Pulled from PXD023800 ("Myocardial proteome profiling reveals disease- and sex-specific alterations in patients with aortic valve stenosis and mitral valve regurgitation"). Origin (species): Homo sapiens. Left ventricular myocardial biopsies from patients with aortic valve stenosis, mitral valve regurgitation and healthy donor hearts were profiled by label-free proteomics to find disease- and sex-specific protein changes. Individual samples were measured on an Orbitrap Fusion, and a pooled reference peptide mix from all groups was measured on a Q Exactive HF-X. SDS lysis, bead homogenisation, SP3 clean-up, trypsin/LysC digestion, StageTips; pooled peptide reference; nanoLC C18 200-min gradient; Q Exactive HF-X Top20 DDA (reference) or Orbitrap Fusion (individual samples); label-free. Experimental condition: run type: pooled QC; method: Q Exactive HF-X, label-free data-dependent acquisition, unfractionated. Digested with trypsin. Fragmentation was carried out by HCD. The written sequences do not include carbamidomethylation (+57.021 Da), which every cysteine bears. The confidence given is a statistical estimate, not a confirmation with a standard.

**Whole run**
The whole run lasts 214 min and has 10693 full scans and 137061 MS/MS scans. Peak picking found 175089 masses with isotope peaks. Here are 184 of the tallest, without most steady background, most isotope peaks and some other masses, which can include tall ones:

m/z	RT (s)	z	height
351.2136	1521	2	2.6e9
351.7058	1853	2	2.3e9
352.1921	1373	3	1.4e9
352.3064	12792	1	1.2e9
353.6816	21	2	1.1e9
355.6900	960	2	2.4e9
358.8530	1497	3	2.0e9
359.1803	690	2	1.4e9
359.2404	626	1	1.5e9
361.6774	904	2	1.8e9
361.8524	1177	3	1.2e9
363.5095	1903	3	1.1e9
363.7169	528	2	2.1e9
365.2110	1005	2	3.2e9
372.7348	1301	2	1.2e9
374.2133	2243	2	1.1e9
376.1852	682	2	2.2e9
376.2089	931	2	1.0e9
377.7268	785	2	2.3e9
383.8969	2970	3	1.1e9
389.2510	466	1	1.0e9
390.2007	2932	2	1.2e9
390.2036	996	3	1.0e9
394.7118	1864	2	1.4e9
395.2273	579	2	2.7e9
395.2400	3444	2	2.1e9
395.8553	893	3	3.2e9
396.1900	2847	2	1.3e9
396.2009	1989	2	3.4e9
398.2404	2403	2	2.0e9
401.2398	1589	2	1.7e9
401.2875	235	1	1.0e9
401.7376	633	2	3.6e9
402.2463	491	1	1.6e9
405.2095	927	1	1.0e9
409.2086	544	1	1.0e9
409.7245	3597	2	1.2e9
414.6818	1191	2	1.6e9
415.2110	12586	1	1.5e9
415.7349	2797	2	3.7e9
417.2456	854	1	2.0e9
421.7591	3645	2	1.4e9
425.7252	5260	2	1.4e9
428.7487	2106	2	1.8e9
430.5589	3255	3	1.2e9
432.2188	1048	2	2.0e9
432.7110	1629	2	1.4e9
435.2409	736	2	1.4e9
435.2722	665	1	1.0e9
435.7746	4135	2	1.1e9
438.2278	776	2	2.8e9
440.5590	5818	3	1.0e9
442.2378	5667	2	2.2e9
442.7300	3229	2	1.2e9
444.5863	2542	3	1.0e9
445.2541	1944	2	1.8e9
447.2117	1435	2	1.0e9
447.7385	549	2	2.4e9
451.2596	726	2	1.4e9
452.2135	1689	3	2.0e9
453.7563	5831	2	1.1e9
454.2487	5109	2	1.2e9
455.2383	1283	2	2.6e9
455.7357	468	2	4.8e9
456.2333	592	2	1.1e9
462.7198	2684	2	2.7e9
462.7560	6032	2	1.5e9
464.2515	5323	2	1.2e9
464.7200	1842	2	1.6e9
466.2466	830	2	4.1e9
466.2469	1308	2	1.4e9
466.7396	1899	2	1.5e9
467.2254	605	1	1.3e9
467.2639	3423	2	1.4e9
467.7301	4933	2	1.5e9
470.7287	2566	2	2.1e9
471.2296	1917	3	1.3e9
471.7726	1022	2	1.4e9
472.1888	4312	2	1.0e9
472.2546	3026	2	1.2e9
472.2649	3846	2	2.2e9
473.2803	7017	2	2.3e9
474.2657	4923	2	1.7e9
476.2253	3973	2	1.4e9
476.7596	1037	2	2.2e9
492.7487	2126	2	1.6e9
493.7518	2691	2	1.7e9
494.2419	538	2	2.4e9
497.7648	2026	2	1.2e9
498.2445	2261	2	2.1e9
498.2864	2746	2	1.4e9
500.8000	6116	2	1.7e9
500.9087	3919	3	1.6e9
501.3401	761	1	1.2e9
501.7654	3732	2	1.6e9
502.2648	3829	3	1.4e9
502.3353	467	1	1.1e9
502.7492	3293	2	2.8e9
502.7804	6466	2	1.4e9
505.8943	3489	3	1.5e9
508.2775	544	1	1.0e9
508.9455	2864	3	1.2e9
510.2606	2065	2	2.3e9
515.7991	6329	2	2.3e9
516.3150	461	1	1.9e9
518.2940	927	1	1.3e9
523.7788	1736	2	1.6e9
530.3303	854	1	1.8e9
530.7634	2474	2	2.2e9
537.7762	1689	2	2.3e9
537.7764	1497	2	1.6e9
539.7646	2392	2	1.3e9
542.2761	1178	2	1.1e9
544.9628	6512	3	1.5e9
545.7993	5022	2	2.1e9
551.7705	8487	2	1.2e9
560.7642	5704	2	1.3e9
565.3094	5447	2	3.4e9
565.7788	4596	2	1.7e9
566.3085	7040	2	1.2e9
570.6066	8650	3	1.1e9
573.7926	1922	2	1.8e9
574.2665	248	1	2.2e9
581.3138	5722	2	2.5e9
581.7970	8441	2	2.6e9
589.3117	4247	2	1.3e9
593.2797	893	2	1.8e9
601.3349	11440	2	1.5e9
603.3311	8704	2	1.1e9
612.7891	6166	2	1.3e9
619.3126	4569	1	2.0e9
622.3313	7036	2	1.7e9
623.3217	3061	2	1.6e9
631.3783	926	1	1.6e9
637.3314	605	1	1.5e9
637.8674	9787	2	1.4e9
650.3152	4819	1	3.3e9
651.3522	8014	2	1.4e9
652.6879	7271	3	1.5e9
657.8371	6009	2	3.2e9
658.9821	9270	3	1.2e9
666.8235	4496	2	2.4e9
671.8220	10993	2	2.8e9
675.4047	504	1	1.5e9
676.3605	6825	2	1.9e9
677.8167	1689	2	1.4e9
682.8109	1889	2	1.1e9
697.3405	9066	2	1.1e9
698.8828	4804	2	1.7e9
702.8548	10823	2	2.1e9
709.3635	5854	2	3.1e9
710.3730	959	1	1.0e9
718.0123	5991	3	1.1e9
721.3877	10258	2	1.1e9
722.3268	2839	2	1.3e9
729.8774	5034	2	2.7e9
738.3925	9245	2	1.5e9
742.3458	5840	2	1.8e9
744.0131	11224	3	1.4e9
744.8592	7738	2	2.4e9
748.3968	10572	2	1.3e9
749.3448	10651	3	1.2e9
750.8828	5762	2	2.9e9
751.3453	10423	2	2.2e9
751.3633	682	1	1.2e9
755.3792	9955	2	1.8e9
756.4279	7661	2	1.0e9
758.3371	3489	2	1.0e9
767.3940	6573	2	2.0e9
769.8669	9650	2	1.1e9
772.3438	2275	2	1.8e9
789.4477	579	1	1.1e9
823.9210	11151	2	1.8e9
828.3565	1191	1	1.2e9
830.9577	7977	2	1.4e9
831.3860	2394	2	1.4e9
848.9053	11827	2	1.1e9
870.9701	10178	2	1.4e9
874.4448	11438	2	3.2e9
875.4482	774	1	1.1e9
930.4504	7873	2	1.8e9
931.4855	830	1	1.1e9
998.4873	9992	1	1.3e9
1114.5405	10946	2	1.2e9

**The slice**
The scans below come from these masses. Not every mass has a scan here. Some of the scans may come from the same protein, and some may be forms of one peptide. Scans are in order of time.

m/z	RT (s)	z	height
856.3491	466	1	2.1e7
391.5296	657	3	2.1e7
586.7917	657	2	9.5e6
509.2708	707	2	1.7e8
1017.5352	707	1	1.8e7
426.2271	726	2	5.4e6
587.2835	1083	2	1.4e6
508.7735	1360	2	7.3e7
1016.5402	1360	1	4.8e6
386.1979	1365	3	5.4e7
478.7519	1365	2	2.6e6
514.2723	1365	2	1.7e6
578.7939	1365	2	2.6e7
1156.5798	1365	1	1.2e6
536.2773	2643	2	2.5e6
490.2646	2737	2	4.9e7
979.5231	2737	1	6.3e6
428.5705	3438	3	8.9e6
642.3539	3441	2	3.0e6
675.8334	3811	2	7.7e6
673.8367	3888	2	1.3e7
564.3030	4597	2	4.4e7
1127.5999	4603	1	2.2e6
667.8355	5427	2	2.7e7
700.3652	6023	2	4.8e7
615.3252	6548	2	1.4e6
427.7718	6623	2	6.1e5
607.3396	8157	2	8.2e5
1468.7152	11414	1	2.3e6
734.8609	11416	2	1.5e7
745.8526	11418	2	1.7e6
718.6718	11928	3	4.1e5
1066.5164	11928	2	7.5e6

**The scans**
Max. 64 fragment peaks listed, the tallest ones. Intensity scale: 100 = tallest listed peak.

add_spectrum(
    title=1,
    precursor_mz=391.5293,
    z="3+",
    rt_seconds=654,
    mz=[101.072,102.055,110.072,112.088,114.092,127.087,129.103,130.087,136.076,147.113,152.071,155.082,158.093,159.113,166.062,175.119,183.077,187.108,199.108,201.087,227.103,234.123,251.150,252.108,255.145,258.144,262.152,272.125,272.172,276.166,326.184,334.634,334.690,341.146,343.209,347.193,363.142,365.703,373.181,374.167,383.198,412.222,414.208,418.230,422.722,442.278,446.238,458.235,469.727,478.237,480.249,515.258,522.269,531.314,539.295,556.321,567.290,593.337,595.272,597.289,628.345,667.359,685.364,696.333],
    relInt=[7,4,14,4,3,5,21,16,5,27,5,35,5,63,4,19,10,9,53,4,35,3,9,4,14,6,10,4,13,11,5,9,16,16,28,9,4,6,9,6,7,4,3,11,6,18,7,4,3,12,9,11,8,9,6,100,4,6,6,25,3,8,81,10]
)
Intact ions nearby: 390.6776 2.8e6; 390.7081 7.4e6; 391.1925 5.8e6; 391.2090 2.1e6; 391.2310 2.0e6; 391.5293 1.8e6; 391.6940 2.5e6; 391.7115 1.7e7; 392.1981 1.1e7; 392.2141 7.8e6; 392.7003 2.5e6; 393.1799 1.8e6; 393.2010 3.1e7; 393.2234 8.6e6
Peak annotations:
147.113  y1
480.249  y4
593.337  y5
365.703  y6²⁺
422.722  y7²⁺
522.269  y9²⁺
201.087  b2
129.103  y1-H2O
130.087  y1-NH3
414.208  y7-NH3²⁺
478.237  y8-NH3²⁺
183.077  b2-H2O
102.055  a1
101.072  imm Q
110.072  imm H
Best match: EAQNHISM(+15.99)VK 90%
From: Nebulette (NEBL, O76041)

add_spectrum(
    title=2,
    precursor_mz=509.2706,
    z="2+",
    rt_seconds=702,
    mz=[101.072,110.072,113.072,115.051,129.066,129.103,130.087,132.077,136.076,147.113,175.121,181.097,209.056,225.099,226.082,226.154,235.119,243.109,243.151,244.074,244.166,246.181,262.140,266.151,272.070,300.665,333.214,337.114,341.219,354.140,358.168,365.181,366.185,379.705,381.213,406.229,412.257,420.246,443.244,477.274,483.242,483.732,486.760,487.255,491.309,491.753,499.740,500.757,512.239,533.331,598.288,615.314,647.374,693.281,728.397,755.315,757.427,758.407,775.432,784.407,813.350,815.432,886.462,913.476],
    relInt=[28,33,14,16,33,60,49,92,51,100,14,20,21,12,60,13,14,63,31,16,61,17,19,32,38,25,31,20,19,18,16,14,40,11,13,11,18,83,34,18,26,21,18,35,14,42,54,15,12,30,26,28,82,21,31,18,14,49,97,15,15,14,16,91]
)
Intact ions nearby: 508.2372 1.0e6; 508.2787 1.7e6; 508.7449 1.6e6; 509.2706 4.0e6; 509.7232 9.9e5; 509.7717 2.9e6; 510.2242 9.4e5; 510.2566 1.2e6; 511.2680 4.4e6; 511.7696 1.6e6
Peak annotations:
147.113  y1
246.181  y2
333.214  y3
420.246  y4
533.331  y5
647.374  y6
775.432  y7
243.109  b2
129.103  y1-H2O
130.087  y1-NH3
757.427  y7-H2O
758.407  y7-NH3
379.705  y7-NH3²⁺
886.462  y8-NH3
443.244  y8-H2O²⁺
225.099  b2-H2O
226.082  b2-NH3
354.140  b3-NH3
500.757  precursor-NH3²⁺
101.072  imm Q
Best match: NQQNISSVK 99%
From: Nebulette (NEBL, O76041)

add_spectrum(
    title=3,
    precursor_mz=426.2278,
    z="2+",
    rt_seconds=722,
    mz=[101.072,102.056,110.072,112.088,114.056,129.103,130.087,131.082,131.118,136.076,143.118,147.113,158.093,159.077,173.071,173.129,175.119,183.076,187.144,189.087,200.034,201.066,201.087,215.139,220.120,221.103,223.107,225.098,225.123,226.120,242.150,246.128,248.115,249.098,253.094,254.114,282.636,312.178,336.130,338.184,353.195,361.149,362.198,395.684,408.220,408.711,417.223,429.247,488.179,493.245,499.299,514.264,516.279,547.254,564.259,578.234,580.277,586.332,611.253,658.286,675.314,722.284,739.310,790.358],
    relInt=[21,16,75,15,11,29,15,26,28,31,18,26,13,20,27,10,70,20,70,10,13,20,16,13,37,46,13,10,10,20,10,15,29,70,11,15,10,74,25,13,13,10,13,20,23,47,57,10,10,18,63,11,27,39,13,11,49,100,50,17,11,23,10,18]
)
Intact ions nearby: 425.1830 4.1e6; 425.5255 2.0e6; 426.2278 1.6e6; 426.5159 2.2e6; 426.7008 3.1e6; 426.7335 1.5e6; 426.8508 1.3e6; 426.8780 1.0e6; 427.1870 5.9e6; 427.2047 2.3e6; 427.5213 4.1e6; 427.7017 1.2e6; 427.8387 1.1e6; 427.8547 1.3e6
Peak annotations:
175.119  y1
499.299  y4
586.332  y5
362.198  y6²⁺
564.259  b5
158.093  y1-NH3
353.195  y6-H2O²⁺
248.115  b2-H2O
249.098  b2-NH3
336.130  b3-NH3
101.072  a1
417.223  precursor-H2O²⁺
110.072  imm H
112.088  imm R-NH3
Best match: QHSPNLR 99%
From: Nebulette (NEBL, O76041)

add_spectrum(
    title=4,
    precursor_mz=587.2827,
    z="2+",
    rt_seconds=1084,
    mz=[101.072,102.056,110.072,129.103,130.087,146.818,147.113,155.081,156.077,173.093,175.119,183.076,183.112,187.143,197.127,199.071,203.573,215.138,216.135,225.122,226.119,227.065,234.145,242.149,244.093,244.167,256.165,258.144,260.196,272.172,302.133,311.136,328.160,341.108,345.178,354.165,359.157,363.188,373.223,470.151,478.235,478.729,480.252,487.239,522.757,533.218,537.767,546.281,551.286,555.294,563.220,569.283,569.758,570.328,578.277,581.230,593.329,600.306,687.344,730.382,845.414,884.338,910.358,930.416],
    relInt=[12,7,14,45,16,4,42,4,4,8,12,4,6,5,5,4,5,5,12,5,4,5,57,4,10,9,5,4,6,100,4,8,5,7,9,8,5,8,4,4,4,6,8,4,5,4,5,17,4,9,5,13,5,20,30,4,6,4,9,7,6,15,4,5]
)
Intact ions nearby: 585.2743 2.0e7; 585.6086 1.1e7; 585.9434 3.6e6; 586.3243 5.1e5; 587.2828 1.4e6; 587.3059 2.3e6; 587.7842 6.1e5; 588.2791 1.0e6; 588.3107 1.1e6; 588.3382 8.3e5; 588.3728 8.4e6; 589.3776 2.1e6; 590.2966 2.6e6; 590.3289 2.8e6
Against scan 1, this peptide measures about 0.98 Da heavier. The peaks in common include that scan's y1, y4 and y5. Shifted by that mass, divided by the ion's charge: that scan's y9²⁺ to 522.757.
Peak annotations:
147.113  y1
480.252  y4
593.329  y5
730.382  y6
845.414  y7
487.239  y8²⁺
522.757  y9²⁺
581.230  b5
129.103  y1-H2O
130.087  y1-NH3
478.235  y8-H2O²⁺
478.729  y8-NH3²⁺
183.076  b2-H2O
311.136  b3-H2O
563.220  b5-H2O
910.358  b8-H2O
102.056  a1
173.093  a2
578.277  precursor-H2O²⁺
101.072  imm Q
110.072  imm H
Best match: EAQN(+0.98)HISM(+15.99)VK 99%
From: Nebulette (NEBL, O76041)

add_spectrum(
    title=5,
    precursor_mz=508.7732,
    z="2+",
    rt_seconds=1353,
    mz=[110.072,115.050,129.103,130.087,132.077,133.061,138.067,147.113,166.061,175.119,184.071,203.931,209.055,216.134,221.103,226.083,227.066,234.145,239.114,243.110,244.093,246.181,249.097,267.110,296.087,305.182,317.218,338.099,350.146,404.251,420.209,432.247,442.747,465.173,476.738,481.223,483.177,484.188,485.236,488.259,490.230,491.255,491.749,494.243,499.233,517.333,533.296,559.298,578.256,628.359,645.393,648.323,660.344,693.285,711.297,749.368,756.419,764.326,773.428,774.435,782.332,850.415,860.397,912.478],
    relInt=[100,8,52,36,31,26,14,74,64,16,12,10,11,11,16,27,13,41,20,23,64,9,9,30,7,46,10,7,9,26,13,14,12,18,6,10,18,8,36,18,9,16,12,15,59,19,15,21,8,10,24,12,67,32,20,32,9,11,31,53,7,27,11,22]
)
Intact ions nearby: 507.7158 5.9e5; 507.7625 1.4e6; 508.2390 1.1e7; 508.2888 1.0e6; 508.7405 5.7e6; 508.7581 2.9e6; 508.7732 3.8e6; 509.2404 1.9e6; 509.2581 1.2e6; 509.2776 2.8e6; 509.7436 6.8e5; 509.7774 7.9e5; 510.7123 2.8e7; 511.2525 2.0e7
Peak annotations:
147.113  y1
246.181  y2
317.218  y3
404.251  y4
517.333  y5
645.393  y6
774.435  y7
243.110  b2
129.103  y1-H2O
130.087  y1-NH3
628.359  y6-NH3
756.419  y7-H2O
442.747  y8-H2O²⁺
226.083  b2-NH3
483.177  b4-NH3
Best match: NQEQLSAVK 99%
From: Nebulette (NEBL, O76041)

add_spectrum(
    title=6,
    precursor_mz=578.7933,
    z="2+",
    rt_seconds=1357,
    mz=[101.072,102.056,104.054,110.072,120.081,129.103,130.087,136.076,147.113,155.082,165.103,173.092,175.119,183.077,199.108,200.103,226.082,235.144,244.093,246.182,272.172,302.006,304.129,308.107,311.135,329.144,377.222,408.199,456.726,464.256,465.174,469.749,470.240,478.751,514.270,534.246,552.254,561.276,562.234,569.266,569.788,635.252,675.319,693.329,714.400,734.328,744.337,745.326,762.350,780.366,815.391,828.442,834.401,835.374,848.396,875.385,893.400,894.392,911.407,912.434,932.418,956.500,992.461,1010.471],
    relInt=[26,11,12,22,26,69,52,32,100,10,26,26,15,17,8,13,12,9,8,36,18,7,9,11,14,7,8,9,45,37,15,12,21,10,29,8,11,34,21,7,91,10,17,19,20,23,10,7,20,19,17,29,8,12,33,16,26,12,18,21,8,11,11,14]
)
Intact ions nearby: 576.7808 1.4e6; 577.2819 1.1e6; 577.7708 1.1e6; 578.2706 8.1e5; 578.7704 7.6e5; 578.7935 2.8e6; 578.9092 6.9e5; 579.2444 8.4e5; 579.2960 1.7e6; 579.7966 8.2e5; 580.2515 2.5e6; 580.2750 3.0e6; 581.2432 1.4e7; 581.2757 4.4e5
Against scan 1, this peptide measures about 15.99 Da lighter. The peaks in common include scan 1's y1. Moved by the same mass, divided by the ion's charge: that scan's y4 to 464.256, y9²⁺ to 514.270.
Peak annotations:
147.113  y1
246.182  y2
377.222  y3
464.256  y4
714.400  y6
828.442  y7
956.500  y8
478.751  y8²⁺
514.270  y9²⁺
329.144  b3
693.329  b6
780.366  b7
911.407  b8
1010.471  b9
129.103  y1-H2O
130.087  y1-NH3
469.749  y8-H2O²⁺
470.240  y8-NH3²⁺
183.077  b2-H2O
311.135  b3-H2O
562.234  b5-H2O
675.319  b6-H2O
762.350  b7-H2O
893.400  b8-H2O
992.461  b9-H2O
102.056  a1
173.092  a2
569.788  precursor-H2O²⁺
200.103  internal AQ
101.072  imm Q
104.054  imm M
110.072  imm H
Best match: EAQNHISMVK 99%
From: Nebulette (NEBL, O76041)

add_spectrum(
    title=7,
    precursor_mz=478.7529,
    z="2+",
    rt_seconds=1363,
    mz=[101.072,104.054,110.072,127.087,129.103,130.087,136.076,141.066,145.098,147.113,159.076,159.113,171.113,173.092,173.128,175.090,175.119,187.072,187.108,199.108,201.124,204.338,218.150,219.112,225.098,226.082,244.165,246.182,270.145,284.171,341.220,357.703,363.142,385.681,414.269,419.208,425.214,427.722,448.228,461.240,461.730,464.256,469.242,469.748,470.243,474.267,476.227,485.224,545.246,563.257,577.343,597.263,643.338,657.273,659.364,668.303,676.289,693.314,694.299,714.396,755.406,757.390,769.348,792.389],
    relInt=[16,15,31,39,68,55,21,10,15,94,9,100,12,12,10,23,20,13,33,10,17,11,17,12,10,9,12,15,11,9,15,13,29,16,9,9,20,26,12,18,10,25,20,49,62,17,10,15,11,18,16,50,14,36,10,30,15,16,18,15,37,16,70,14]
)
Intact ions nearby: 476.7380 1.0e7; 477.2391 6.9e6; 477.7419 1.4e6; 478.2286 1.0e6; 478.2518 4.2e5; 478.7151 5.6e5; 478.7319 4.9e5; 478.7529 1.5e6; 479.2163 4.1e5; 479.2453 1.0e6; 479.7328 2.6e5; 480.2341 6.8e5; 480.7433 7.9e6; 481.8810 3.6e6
Compared with scan 6, this peptide measures about 200.08 Da lighter. The two peak together, so the shorter may have broken off the longer in the ion source. The peaks in common include that scan's y1, y2, y4 and y6.
Peak annotations:
147.113  y1
246.182  y2
464.256  y4
577.343  y5
714.396  y6
357.703  y6²⁺
129.103  y1-H2O
130.087  y1-NH3
225.098  b2-H2O
226.082  b2-NH3
363.142  b3-NH3
476.227  b4-NH3
563.257  b5-NH3
693.314  b6-H2O
694.299  b6-NH3
792.389  b7-H2O
101.072  a1
469.748  precursor-H2O²⁺
470.243  precursor-NH3²⁺
104.054  imm M
110.072  imm H
Best match: QNHISMVK 99%
From: Nebulette (NEBL, O76041)

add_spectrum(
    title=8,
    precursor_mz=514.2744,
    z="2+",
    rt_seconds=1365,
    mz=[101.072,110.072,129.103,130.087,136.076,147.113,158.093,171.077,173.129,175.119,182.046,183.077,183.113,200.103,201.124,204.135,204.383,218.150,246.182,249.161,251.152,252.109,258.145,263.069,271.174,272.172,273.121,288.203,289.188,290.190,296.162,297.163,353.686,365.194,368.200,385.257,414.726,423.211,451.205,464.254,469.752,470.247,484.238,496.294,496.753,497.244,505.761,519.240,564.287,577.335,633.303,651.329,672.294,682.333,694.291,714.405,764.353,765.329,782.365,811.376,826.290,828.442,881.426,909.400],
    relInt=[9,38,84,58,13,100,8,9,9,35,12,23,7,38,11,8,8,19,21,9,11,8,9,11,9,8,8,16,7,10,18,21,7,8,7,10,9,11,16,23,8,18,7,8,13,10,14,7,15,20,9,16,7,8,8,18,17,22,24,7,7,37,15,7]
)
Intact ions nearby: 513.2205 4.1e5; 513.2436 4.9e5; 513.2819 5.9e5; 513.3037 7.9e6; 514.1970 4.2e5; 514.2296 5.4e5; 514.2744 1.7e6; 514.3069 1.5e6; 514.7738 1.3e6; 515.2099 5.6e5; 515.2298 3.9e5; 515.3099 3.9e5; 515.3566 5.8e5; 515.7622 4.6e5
Relative to scan 7, the neutral mass is about 71.04 Da heavier. The two peak together, so the shorter may have broken off the longer in the ion source. Shared peaks include scan 7's y1, y2, y4, y5 and y6.
Peak annotations:
147.113  y1
246.182  y2
464.254  y4
577.335  y5
714.405  y6
828.442  y7
414.726  y7²⁺
200.103  b2
451.205  b4
564.287  b5
651.329  b6
782.365  b7
881.426  b8
129.103  y1-H2O
130.087  y1-NH3
469.752  y8-H2O²⁺
470.247  y8-NH3²⁺
183.077  b2-NH3
633.303  b6-H2O
764.353  b7-H2O
765.329  b7-NH3
423.211  a4
505.761  precursor-NH3²⁺
173.129  internal IS-CO
183.113  internal IS-H2O
201.124  internal IS
251.152  internal HI
252.109  internal NH
365.194  internal NHI
101.072  imm Q
110.072  imm H
Best match: AQNHISMVK 99%
From: Nebulette (NEBL, O76041)

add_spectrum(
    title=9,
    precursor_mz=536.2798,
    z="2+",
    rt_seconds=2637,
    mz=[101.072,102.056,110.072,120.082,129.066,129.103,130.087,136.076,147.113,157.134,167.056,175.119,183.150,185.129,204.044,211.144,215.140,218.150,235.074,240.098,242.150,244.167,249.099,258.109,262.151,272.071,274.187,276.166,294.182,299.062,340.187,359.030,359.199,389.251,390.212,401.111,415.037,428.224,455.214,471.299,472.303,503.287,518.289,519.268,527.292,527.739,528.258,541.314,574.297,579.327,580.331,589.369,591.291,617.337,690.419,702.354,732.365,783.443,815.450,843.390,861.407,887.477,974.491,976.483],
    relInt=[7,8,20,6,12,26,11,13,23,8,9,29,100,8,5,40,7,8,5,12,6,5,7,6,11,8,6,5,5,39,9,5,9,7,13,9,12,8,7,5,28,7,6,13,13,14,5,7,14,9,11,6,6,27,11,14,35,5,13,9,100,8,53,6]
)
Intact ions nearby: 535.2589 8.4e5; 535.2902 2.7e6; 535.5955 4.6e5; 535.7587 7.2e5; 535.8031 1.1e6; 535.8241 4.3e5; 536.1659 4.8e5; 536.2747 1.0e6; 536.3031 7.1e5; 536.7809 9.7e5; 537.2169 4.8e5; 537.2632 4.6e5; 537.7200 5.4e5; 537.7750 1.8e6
Peak annotations:
175.119  y1
262.151  y2
390.212  y3
617.337  y5
732.365  y6
861.407  y7
974.491  y8
211.144  b2
340.187  b3
455.214  b4
843.390  y7-H2O
183.150  a2
242.150  internal IQ
101.072  imm Q
102.056  imm E
Best match: PLEDNIQSR 90%
From: Nebulette (NEBL, O76041)

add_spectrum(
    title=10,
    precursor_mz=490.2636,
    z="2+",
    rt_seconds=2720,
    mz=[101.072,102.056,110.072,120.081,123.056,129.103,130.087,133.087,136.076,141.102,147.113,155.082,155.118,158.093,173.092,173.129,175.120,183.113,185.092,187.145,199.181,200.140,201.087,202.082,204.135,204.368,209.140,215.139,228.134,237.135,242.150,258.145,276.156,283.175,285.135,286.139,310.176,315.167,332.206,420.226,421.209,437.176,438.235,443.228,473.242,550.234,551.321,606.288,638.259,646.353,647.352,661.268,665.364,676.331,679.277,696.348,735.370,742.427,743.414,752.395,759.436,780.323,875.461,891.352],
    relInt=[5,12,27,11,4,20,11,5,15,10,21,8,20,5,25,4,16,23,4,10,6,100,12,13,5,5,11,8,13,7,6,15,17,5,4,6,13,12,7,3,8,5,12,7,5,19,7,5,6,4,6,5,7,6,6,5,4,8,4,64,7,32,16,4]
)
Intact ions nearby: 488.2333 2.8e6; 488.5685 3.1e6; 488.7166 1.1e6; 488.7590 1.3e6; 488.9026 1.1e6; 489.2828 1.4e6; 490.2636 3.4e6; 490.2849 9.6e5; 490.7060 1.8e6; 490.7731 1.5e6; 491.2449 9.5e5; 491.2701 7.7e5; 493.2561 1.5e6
Peak annotations:
147.113  y1
310.176  y2
438.235  y3
551.321  y4
665.364  y5
752.395  y6
228.134  b2
315.167  b3
129.103  y1-H2O
130.087  y1-NH3
420.226  y3-H2O
421.209  y3-NH3
735.370  y6-NH3
200.140  a2
443.228  internal SNLQ
101.072  imm Q
136.076  imm Y
Best match: NISNLQYK 99%
From: Nebulette (NEBL, O76041)

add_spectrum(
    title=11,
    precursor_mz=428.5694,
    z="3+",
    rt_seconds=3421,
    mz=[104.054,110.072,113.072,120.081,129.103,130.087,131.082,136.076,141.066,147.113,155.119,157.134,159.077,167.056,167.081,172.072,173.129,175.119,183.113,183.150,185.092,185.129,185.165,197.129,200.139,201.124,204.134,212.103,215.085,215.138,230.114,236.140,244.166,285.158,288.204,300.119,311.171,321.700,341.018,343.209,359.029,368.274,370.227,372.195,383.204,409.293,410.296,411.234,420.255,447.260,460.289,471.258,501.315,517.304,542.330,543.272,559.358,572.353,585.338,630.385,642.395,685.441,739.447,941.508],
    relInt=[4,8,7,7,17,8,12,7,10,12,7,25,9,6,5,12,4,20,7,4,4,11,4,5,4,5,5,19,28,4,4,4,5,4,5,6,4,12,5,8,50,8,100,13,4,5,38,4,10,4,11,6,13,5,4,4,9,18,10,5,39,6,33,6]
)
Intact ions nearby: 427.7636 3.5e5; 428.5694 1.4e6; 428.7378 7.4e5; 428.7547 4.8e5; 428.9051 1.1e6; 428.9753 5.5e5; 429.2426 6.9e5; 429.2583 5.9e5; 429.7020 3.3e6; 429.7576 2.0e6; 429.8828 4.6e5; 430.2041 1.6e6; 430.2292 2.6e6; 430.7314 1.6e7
Peak annotations:
175.119  y1
642.395  y5
321.700  y5²⁺
739.447  y6
370.227  y6²⁺
941.508  y8
471.258  y8²⁺
159.077  b2
230.114  b3
200.139  y3-NH3²⁺
141.066  b2-H2O
212.103  b3-H2O
131.082  a2
300.119  internal SDP
Best match: GTAISDPPELKR 99%
From: Nebulette (NEBL, O76041)

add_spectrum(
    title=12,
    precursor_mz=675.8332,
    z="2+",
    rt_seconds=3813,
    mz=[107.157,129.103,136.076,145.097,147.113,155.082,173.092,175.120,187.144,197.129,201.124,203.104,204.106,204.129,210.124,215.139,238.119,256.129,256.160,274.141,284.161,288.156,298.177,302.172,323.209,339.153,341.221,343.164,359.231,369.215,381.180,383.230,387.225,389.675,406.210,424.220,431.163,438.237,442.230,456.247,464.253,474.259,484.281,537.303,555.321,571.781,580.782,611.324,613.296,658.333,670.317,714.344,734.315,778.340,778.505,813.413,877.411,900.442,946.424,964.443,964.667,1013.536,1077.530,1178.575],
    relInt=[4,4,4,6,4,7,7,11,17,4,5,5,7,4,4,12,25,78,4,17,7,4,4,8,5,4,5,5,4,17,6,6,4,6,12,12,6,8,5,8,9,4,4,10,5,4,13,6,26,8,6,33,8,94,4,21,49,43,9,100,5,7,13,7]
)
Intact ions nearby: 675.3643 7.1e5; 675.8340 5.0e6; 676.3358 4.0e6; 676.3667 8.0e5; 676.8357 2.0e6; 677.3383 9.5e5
Peak annotations:
175.120  y1
778.340  y6
389.675  y6²⁺
877.411  y7
964.443  y8
1077.530  y9
1178.575  y10
173.092  b2
274.141  b3
387.225  b4
474.259  b5
613.296  y5-CH4SO
714.344  y6-CH4SO
813.413  y7-CH4SO
900.442  y8-CH4SO
946.424  y8-H2O
1013.536  y9-CH4SO
580.782  y10-H2O²⁺
155.082  b2-H2O
256.129  b3-H2O
369.215  b4-H2O
456.247  b5-H2O
555.321  b6-H2O
145.097  a2
359.231  a4
187.144  internal TL-CO
197.129  internal TL-H2O
201.124  internal LS
203.104  internal TT
215.139  internal TL
284.161  internal TLS-H2O
288.156  internal SVT
298.177  internal VTP
302.172  internal TLS
Best match: ATTLSVTPEM(+15.99)ER 99%
From: Nebulette (NEBL, O76041)

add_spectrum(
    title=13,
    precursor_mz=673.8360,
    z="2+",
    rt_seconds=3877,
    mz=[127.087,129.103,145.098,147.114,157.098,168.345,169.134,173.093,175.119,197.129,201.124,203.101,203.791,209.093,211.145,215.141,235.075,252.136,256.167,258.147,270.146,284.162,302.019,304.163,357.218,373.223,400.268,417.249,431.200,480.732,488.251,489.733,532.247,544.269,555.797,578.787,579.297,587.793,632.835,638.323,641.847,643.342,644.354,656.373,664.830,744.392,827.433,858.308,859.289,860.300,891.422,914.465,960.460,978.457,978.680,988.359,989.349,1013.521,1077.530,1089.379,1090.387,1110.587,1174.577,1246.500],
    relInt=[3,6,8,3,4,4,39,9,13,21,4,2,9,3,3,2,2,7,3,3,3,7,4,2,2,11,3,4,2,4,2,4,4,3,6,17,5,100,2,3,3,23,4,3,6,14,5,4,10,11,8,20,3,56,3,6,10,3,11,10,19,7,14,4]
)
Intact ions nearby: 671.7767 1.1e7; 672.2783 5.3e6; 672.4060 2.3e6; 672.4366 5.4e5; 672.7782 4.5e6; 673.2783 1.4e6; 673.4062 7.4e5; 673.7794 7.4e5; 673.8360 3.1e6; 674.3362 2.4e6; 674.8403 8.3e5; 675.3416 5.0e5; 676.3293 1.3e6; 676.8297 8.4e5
Peak annotations:
175.119  y1
304.163  y2
417.249  y3
643.342  y5
744.392  y6
891.422  y7
978.457  y8
489.733  y8²⁺
1077.530  y9
1174.577  y10
587.793  y10²⁺
638.323  y11²⁺
173.093  b2
270.146  b3
827.433  y7-CH4SO
914.465  y8-CH4SO
960.460  y8-H2O
480.732  y8-H2O²⁺
1110.587  y10-CH4SO
555.797  y10-CH4SO²⁺
578.787  y10-H2O²⁺
252.136  b3-H2O
145.098  a2
664.830  precursor-H2O²⁺
169.134  internal PV-CO
197.129  internal PV
235.075  internal SM(+15.99)
284.162  internal PVS
431.200  internal PVSM(+15.99)
532.247  internal PVSM(+15.99)T
Best match: ATPVSM(+15.99)TPEIER 99%
From: Nebulette (NEBL, O76041)

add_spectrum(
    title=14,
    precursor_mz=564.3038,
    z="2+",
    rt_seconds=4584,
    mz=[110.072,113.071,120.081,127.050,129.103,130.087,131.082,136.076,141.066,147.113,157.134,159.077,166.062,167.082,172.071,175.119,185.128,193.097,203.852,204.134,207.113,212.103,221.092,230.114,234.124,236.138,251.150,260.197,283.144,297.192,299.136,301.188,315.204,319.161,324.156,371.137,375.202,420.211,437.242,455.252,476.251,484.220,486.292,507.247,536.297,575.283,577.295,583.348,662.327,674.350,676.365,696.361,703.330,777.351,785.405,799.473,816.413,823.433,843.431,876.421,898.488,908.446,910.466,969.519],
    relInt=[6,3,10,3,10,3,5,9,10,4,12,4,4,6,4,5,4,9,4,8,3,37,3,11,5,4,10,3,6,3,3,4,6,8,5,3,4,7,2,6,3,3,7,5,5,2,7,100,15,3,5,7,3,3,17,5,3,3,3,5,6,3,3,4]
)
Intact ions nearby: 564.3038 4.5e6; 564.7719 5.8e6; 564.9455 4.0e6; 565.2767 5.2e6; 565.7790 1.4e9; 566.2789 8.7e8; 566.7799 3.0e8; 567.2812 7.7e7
Against scan 11, this peptide measures about 156.09 Da lighter. Recurring here: that scan's b2 and b3. Shifted by that mass: that scan's y5 to 486.292 (y4 here), y6 to 583.348 (y5 here), y8 to 785.405 (y7 here).
Peak annotations:
147.113  y1
260.197  y2
486.292  y4
583.348  y5
785.405  y7
898.488  y8
969.519  y9
159.077  b2
230.114  b3
129.103  y1-H2O
130.087  y1-NH3
141.066  b2-H2O
212.103  b3-H2O
131.082  a2
157.134  internal AI-CO
185.128  internal AI
324.156  internal PPE
437.242  internal PPEL
Best match: GTAISDPPELK 99%
From: Nebulette (NEBL, O76041)

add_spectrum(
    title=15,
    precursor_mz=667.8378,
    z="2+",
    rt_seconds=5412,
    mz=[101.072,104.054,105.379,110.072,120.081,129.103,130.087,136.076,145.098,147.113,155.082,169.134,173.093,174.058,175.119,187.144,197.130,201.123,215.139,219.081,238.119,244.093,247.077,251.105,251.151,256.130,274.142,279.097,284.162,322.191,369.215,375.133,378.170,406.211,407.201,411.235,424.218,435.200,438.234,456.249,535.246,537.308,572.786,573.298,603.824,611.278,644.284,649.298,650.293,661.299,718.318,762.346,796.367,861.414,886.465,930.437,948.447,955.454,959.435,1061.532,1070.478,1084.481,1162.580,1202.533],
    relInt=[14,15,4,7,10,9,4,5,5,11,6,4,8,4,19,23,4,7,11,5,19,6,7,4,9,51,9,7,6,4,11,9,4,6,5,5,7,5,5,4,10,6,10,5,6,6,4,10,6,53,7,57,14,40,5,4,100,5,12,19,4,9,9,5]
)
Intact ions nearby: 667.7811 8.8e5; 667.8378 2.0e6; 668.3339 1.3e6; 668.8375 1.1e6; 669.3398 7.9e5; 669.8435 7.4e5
Relative to scan 12, the neutral mass is about 15.99 Da lighter. The peaks in common include scan 12's b2, b3 and y1. Shifted by that mass: that scan's y6 to 762.346, y7 to 861.414, y8 to 948.447, y9 to 1061.532, y10 to 1162.580.
Peak annotations:
175.119  y1
435.200  y3
661.299  y5
762.346  y6
861.414  y7
948.447  y8
1061.532  y9
1162.580  y10
173.093  b2
274.142  b3
930.437  y8-H2O
572.786  y10-H2O²⁺
155.082  b2-H2O
256.130  b3-H2O
369.215  b4-H2O
456.249  b5-H2O
145.098  a2
187.144  internal TL-CO
197.130  internal TL-H2O
201.123  internal LS
215.139  internal TL
104.054  imm M
Best match: ATTLSVTPEMER 99%
From: Nebulette (NEBL, O76041)

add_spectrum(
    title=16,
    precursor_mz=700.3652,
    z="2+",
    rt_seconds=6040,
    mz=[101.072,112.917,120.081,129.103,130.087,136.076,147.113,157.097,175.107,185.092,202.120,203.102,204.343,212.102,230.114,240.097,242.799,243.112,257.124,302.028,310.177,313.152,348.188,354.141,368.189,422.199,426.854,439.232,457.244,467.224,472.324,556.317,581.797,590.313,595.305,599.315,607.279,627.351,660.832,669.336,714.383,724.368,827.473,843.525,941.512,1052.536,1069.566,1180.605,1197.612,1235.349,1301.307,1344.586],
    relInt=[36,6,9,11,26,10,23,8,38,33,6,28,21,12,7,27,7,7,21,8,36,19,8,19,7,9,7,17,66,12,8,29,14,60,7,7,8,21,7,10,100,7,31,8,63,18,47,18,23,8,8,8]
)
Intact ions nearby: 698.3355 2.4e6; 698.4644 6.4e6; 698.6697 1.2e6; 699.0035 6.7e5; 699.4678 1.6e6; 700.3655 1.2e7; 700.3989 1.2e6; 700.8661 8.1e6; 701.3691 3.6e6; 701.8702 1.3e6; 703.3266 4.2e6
Peak annotations:
147.113  y1
310.177  y2
457.244  y3
556.317  y4
627.351  y5
714.383  y6
827.473  y7
941.512  y8
1069.566  y9
1197.612  y10
599.315  y10²⁺
203.102  b2
129.103  y1-H2O
130.087  y1-NH3
439.232  y3-H2O
1052.536  y9-NH3
1180.605  y10-NH3
590.313  y10-H2O²⁺
185.092  b2-H2O
313.152  b3-H2O
175.107  a2
202.120  internal TQ-CO
212.102  internal TQ-H2O
230.114  internal TQ
257.124  internal QQ
101.072  imm Q
120.081  imm F
136.076  imm Y
Best match: TTQQNISAVFYK 99%
From: Nebulette (NEBL, O76041)

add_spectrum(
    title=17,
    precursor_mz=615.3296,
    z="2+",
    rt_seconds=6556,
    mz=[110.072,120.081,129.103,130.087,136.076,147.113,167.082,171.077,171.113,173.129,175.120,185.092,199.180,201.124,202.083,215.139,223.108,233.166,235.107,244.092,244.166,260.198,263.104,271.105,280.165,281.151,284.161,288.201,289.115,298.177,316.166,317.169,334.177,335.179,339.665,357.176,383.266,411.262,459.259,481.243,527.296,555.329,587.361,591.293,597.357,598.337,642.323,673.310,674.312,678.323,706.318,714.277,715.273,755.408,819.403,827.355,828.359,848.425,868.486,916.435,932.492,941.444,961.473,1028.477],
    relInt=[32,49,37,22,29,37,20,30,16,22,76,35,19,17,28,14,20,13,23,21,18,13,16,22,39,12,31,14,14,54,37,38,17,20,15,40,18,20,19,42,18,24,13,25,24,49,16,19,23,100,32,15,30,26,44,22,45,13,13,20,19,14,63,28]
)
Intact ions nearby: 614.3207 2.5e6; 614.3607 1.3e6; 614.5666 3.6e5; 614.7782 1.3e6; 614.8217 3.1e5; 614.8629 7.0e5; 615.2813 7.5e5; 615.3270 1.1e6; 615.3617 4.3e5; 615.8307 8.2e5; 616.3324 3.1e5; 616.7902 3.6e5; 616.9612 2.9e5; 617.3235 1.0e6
Peak annotations:
175.120  y1
591.293  y5
706.318  y6
819.403  y7
932.492  y8
185.092  b2
298.177  b3
411.262  b4
527.296  y5-CH4SO
642.323  y6-CH4SO
755.408  y7-CH4SO
868.486  y8-CH4SO
167.082  b2-H2O
280.165  b3-H2O
383.266  a4
Best match: PSLILDTPAM(+15.99)R 80%; else PSLILDTP(+15.99)AMR 20%
The peaks do not settle the modification site.
From: Nebulette (NEBL, O76041)

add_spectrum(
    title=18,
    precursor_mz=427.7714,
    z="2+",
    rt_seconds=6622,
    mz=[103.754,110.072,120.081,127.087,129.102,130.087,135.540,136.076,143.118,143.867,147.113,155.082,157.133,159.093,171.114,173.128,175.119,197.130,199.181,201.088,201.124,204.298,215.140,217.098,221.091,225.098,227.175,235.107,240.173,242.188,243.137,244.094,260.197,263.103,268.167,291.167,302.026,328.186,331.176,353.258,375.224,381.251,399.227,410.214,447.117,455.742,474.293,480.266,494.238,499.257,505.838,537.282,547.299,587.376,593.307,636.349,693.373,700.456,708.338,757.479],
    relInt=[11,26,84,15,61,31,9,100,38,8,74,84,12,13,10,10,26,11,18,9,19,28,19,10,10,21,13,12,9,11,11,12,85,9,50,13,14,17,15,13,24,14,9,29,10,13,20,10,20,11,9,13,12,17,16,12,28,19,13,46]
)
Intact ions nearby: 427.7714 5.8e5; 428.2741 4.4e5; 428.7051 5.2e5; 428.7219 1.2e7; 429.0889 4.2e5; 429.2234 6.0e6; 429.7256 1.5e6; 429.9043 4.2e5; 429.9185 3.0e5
Peak annotations:
147.113  y1
260.197  y2
375.224  y3
474.293  y4
587.376  y5
700.456  y6
757.479  y7
155.082  b2
268.167  b3
381.251  b4
129.102  y1-H2O
130.087  y1-NH3
242.188  y2-H2O
127.087  a2
240.173  a3
353.258  a4
328.186  internal IVD
Best match: PGIIVDLK 99%
From: Nebulette (NEBL, O76041)

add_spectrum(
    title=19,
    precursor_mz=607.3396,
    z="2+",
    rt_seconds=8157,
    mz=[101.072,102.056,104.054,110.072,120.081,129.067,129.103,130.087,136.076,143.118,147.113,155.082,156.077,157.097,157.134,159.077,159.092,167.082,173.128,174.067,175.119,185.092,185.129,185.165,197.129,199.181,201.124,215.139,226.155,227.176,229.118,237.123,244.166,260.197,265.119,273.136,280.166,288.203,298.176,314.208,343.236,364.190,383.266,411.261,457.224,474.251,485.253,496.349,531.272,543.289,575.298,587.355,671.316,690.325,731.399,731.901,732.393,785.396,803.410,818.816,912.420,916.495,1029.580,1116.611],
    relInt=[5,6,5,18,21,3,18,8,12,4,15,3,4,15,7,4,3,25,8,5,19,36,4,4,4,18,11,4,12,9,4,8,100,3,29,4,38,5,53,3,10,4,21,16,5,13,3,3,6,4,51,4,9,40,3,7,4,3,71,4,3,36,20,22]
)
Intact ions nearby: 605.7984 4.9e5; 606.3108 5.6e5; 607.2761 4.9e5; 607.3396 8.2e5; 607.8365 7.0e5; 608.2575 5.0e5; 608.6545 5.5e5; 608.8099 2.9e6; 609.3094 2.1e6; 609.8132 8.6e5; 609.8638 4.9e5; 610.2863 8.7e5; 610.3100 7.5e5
Peak annotations:
175.119  y1
474.251  y4
575.298  y5
690.325  y6
803.410  y7
916.495  y8
1029.580  y9
1116.611  y10
185.092  b2
298.176  b3
411.261  b4
457.224  y4-NH3
785.396  y7-H2O
167.082  b2-H2O
280.166  b3-H2O
157.097  a2
383.266  a4
173.128  internal SL-CO
199.181  internal LI-CO
201.124  internal SL
227.176  internal LI
229.118  internal LD
314.208  internal SLI
104.054  imm M
Best match: PSLILDTPAMR 90%
From: Nebulette (NEBL, O76041)

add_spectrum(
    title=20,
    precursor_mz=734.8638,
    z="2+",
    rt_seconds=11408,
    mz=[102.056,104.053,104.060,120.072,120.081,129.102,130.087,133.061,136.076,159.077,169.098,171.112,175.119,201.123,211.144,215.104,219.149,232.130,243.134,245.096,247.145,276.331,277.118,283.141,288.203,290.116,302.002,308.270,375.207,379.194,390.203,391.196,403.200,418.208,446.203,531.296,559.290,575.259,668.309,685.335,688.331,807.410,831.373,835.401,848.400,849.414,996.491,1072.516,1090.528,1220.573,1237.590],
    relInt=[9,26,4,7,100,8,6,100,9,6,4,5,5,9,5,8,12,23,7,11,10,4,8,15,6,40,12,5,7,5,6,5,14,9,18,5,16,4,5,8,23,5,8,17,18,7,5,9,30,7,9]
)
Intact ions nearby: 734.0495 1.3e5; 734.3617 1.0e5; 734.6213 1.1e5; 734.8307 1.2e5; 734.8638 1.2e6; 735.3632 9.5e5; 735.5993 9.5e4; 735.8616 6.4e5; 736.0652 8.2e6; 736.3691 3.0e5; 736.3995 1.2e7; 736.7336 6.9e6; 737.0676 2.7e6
Peak annotations:
133.061  y1
232.130  y2
379.194  y3
159.077  b2
290.116  b3
403.200  b4
685.335  b7
848.400  b8
1090.528  b10
1237.590  b11
215.104  y2-NH3
668.309  b7-NH3
831.373  b8-NH3
1072.516  b10-H2O
1220.573  b11-NH3
375.207  a4
169.098  internal PA
211.144  internal LP
219.149  internal FV-CO
243.134  internal IE
247.145  internal FV
277.118  internal EF
283.141  internal PAN
390.203  internal IEF
391.196  internal NYI
446.203  internal PANY
559.290  internal PANYI
688.331  internal PANYIE
102.056  imm E
104.053  imm M
120.081  imm F
136.076  imm Y
Best match: TGMLPANYIEFVN 99%
From: Nebulette (NEBL, O76041)

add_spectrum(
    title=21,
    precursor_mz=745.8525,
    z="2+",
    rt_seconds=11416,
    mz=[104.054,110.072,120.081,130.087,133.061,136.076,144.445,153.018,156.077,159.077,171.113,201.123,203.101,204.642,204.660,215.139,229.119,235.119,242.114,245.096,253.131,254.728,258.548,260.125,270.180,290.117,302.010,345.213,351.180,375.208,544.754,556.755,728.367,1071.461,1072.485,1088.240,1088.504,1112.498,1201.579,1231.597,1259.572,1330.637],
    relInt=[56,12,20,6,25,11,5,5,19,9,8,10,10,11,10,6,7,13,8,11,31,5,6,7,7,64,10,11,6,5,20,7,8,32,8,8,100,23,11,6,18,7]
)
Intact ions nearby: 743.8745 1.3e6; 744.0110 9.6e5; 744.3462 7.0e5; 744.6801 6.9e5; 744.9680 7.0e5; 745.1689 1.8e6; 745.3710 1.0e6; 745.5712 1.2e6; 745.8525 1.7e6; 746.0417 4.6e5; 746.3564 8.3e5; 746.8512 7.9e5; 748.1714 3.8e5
Relative to scan 20, the neutral mass is about 21.98 Da heavier. Recurring here: scan 20's b2, b3 and y1. Shifted by that mass: scan 20's b10 to 1112.498, b11 to 1259.572.
Peak annotations:
133.061  y1
1088.504  y9
1201.579  y10
159.077  b2
290.117  b3
1112.498  b10
1259.572  b11
104.054  imm M
120.081  imm F
136.076  imm Y
Best match: TGMLPANYIEFVN, carrying a sodium ion in place of a proton (+21.982 Da) at an undetermined site 90%
From: Nebulette (NEBL, O76041)

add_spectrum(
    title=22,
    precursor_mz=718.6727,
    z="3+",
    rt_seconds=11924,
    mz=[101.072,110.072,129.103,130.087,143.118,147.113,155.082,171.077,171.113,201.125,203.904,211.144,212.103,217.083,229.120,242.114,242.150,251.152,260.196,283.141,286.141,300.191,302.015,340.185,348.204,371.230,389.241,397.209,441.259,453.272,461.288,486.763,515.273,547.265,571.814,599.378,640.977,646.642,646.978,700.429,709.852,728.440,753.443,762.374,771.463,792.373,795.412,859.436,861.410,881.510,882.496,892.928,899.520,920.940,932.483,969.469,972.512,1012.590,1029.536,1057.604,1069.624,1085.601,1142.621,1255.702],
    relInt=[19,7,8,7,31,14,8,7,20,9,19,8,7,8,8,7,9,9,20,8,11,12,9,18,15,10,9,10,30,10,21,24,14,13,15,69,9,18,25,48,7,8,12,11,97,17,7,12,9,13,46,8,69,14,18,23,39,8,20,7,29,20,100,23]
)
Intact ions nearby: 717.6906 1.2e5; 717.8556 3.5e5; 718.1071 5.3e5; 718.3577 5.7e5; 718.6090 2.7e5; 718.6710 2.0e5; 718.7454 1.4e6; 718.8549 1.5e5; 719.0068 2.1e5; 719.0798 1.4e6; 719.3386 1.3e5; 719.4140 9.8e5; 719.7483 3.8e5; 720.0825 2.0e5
Peak annotations:
861.410  y7
792.373  y13²⁺
920.940  y16²⁺
969.469  y17²⁺
217.083  b2
286.141  a3
101.072  imm Q
Best match: TDPGSIFDLDPLEDNIQSR and a sodium ion in place of a proton (+21.982 Da), position not fixed by the fragments 25%; else another sequence or form 75%
From: Nebulette (NEBL, O76041), if the peptide is right

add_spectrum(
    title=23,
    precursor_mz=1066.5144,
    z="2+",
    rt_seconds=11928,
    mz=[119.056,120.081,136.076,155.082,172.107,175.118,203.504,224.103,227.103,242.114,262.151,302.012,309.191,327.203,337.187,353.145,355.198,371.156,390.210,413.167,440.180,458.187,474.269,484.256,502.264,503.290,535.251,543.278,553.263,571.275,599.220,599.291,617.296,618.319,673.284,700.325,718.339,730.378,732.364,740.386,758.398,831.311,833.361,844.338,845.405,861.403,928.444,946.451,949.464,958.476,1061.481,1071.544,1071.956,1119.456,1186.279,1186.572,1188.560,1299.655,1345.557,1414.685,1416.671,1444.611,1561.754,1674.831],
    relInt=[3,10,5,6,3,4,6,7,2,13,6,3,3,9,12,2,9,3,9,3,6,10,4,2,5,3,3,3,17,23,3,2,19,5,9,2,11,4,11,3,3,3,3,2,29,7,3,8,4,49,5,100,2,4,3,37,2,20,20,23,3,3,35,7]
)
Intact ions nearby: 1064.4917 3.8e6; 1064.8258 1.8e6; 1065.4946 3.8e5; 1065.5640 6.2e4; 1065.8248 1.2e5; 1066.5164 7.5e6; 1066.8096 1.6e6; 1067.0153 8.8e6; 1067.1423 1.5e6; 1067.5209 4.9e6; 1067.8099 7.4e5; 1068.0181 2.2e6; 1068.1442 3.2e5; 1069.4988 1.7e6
Compared with scan 9, this peptide measures about 1060.47 Da heavier. Shared peaks include that scan's y1, y2, y3, y6 and y7.
Peak annotations:
175.118  y1
262.151  y2
390.210  y3
503.290  y4
732.364  y6
861.403  y7
1071.544  y9
1186.572  y10
1299.655  y11
1414.685  y12
1561.754  y13
1674.831  y14
958.476  y17²⁺
371.156  b4
458.187  b5
571.275  b6
718.339  b7
833.361  b8
946.451  b9
1061.481  b10
949.464  y17-H2O²⁺
353.145  b4-H2O
440.180  b5-H2O
553.263  b6-H2O
700.325  b7-H2O
928.444  b9-H2O
543.278  a6
155.082  internal PG
224.103  internal PGS-H2O
242.114  internal PGS
355.198  internal PGSI
502.264  internal PGSIF
617.296  internal PGSIFD
120.081  imm F
Best match: TDPGSIFDLDPLEDNIQSR 99%
From: Nebulette (NEBL, O76041)

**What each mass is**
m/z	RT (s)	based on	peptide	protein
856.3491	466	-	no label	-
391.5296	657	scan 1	EAQNHISM(+15.99)VK	NEBL
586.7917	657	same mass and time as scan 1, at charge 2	EAQNHISM(+15.99)VK	NEBL
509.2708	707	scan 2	NQQNISSVK	NEBL
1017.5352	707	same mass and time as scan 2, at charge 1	NQQNISSVK	NEBL
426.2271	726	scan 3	QHSPNLR	NEBL
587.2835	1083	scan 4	EAQN(+0.98)HISM(+15.99)VK	NEBL
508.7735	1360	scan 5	NQEQLSAVK	NEBL
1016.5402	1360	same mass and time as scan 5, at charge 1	NQEQLSAVK	NEBL
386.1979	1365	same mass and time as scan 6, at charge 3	EAQNHISMVK	NEBL
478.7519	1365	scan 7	QNHISMVK	NEBL
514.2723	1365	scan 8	AQNHISMVK	NEBL
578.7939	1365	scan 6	EAQNHISMVK	NEBL
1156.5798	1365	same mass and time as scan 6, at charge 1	EAQNHISMVK	NEBL
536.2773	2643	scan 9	PLEDNIQSR	NEBL
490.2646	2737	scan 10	NISNLQYK	NEBL
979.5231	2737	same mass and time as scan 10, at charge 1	NISNLQYK	NEBL
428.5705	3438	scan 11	GTAISDPPELKR	NEBL
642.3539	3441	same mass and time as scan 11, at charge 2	GTAISDPPELKR	NEBL
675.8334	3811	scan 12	ATTLSVTPEM(+15.99)ER	NEBL
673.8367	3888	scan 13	ATPVSM(+15.99)TPEIER	NEBL
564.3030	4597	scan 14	GTAISDPPELK	NEBL
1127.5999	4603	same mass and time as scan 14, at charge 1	GTAISDPPELK	NEBL
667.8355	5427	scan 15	ATTLSVTPEMER	NEBL
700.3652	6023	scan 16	TTQQNISAVFYK	NEBL
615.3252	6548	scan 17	PSLILDTPAM(+15.99)R (site uncertain)	NEBL
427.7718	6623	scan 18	PGIIVDLK	NEBL
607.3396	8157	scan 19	PSLILDTPAMR	NEBL
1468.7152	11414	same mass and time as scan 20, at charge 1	TGMLPANYIEFVN	NEBL
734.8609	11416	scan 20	TGMLPANYIEFVN	NEBL
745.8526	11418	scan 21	TGMLPANYIEFVN, carrying a sodium ion in place of a proton (+21.982 Da) at an undetermined site	NEBL
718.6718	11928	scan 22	TDPGSIFDLDPLEDNIQSR with a sodium ion in place of a proton (+21.982 Da) (unlocalised) (only a guess)	NEBL, if the peptide is right
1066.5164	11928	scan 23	TDPGSIFDLDPLEDNIQSR	NEBL

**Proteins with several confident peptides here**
- Scans 1, 2, 3, 4, 5, 6, 7, 8, 9, 10, 11, 12, 13, 14, 15, 16, 17, 18, 19, 20, 21 and 23: 17 peptides of Nebulette (NEBL, O76041). These scans cover residues 585-596, 617-625, 651-658, 664-675, 679-687, 695-706, 726-737, 761-771, 775-784, 835-842, 846-864, 951-957 and 1002-1014 of its 1014 residues. Scan 22 may belong here too.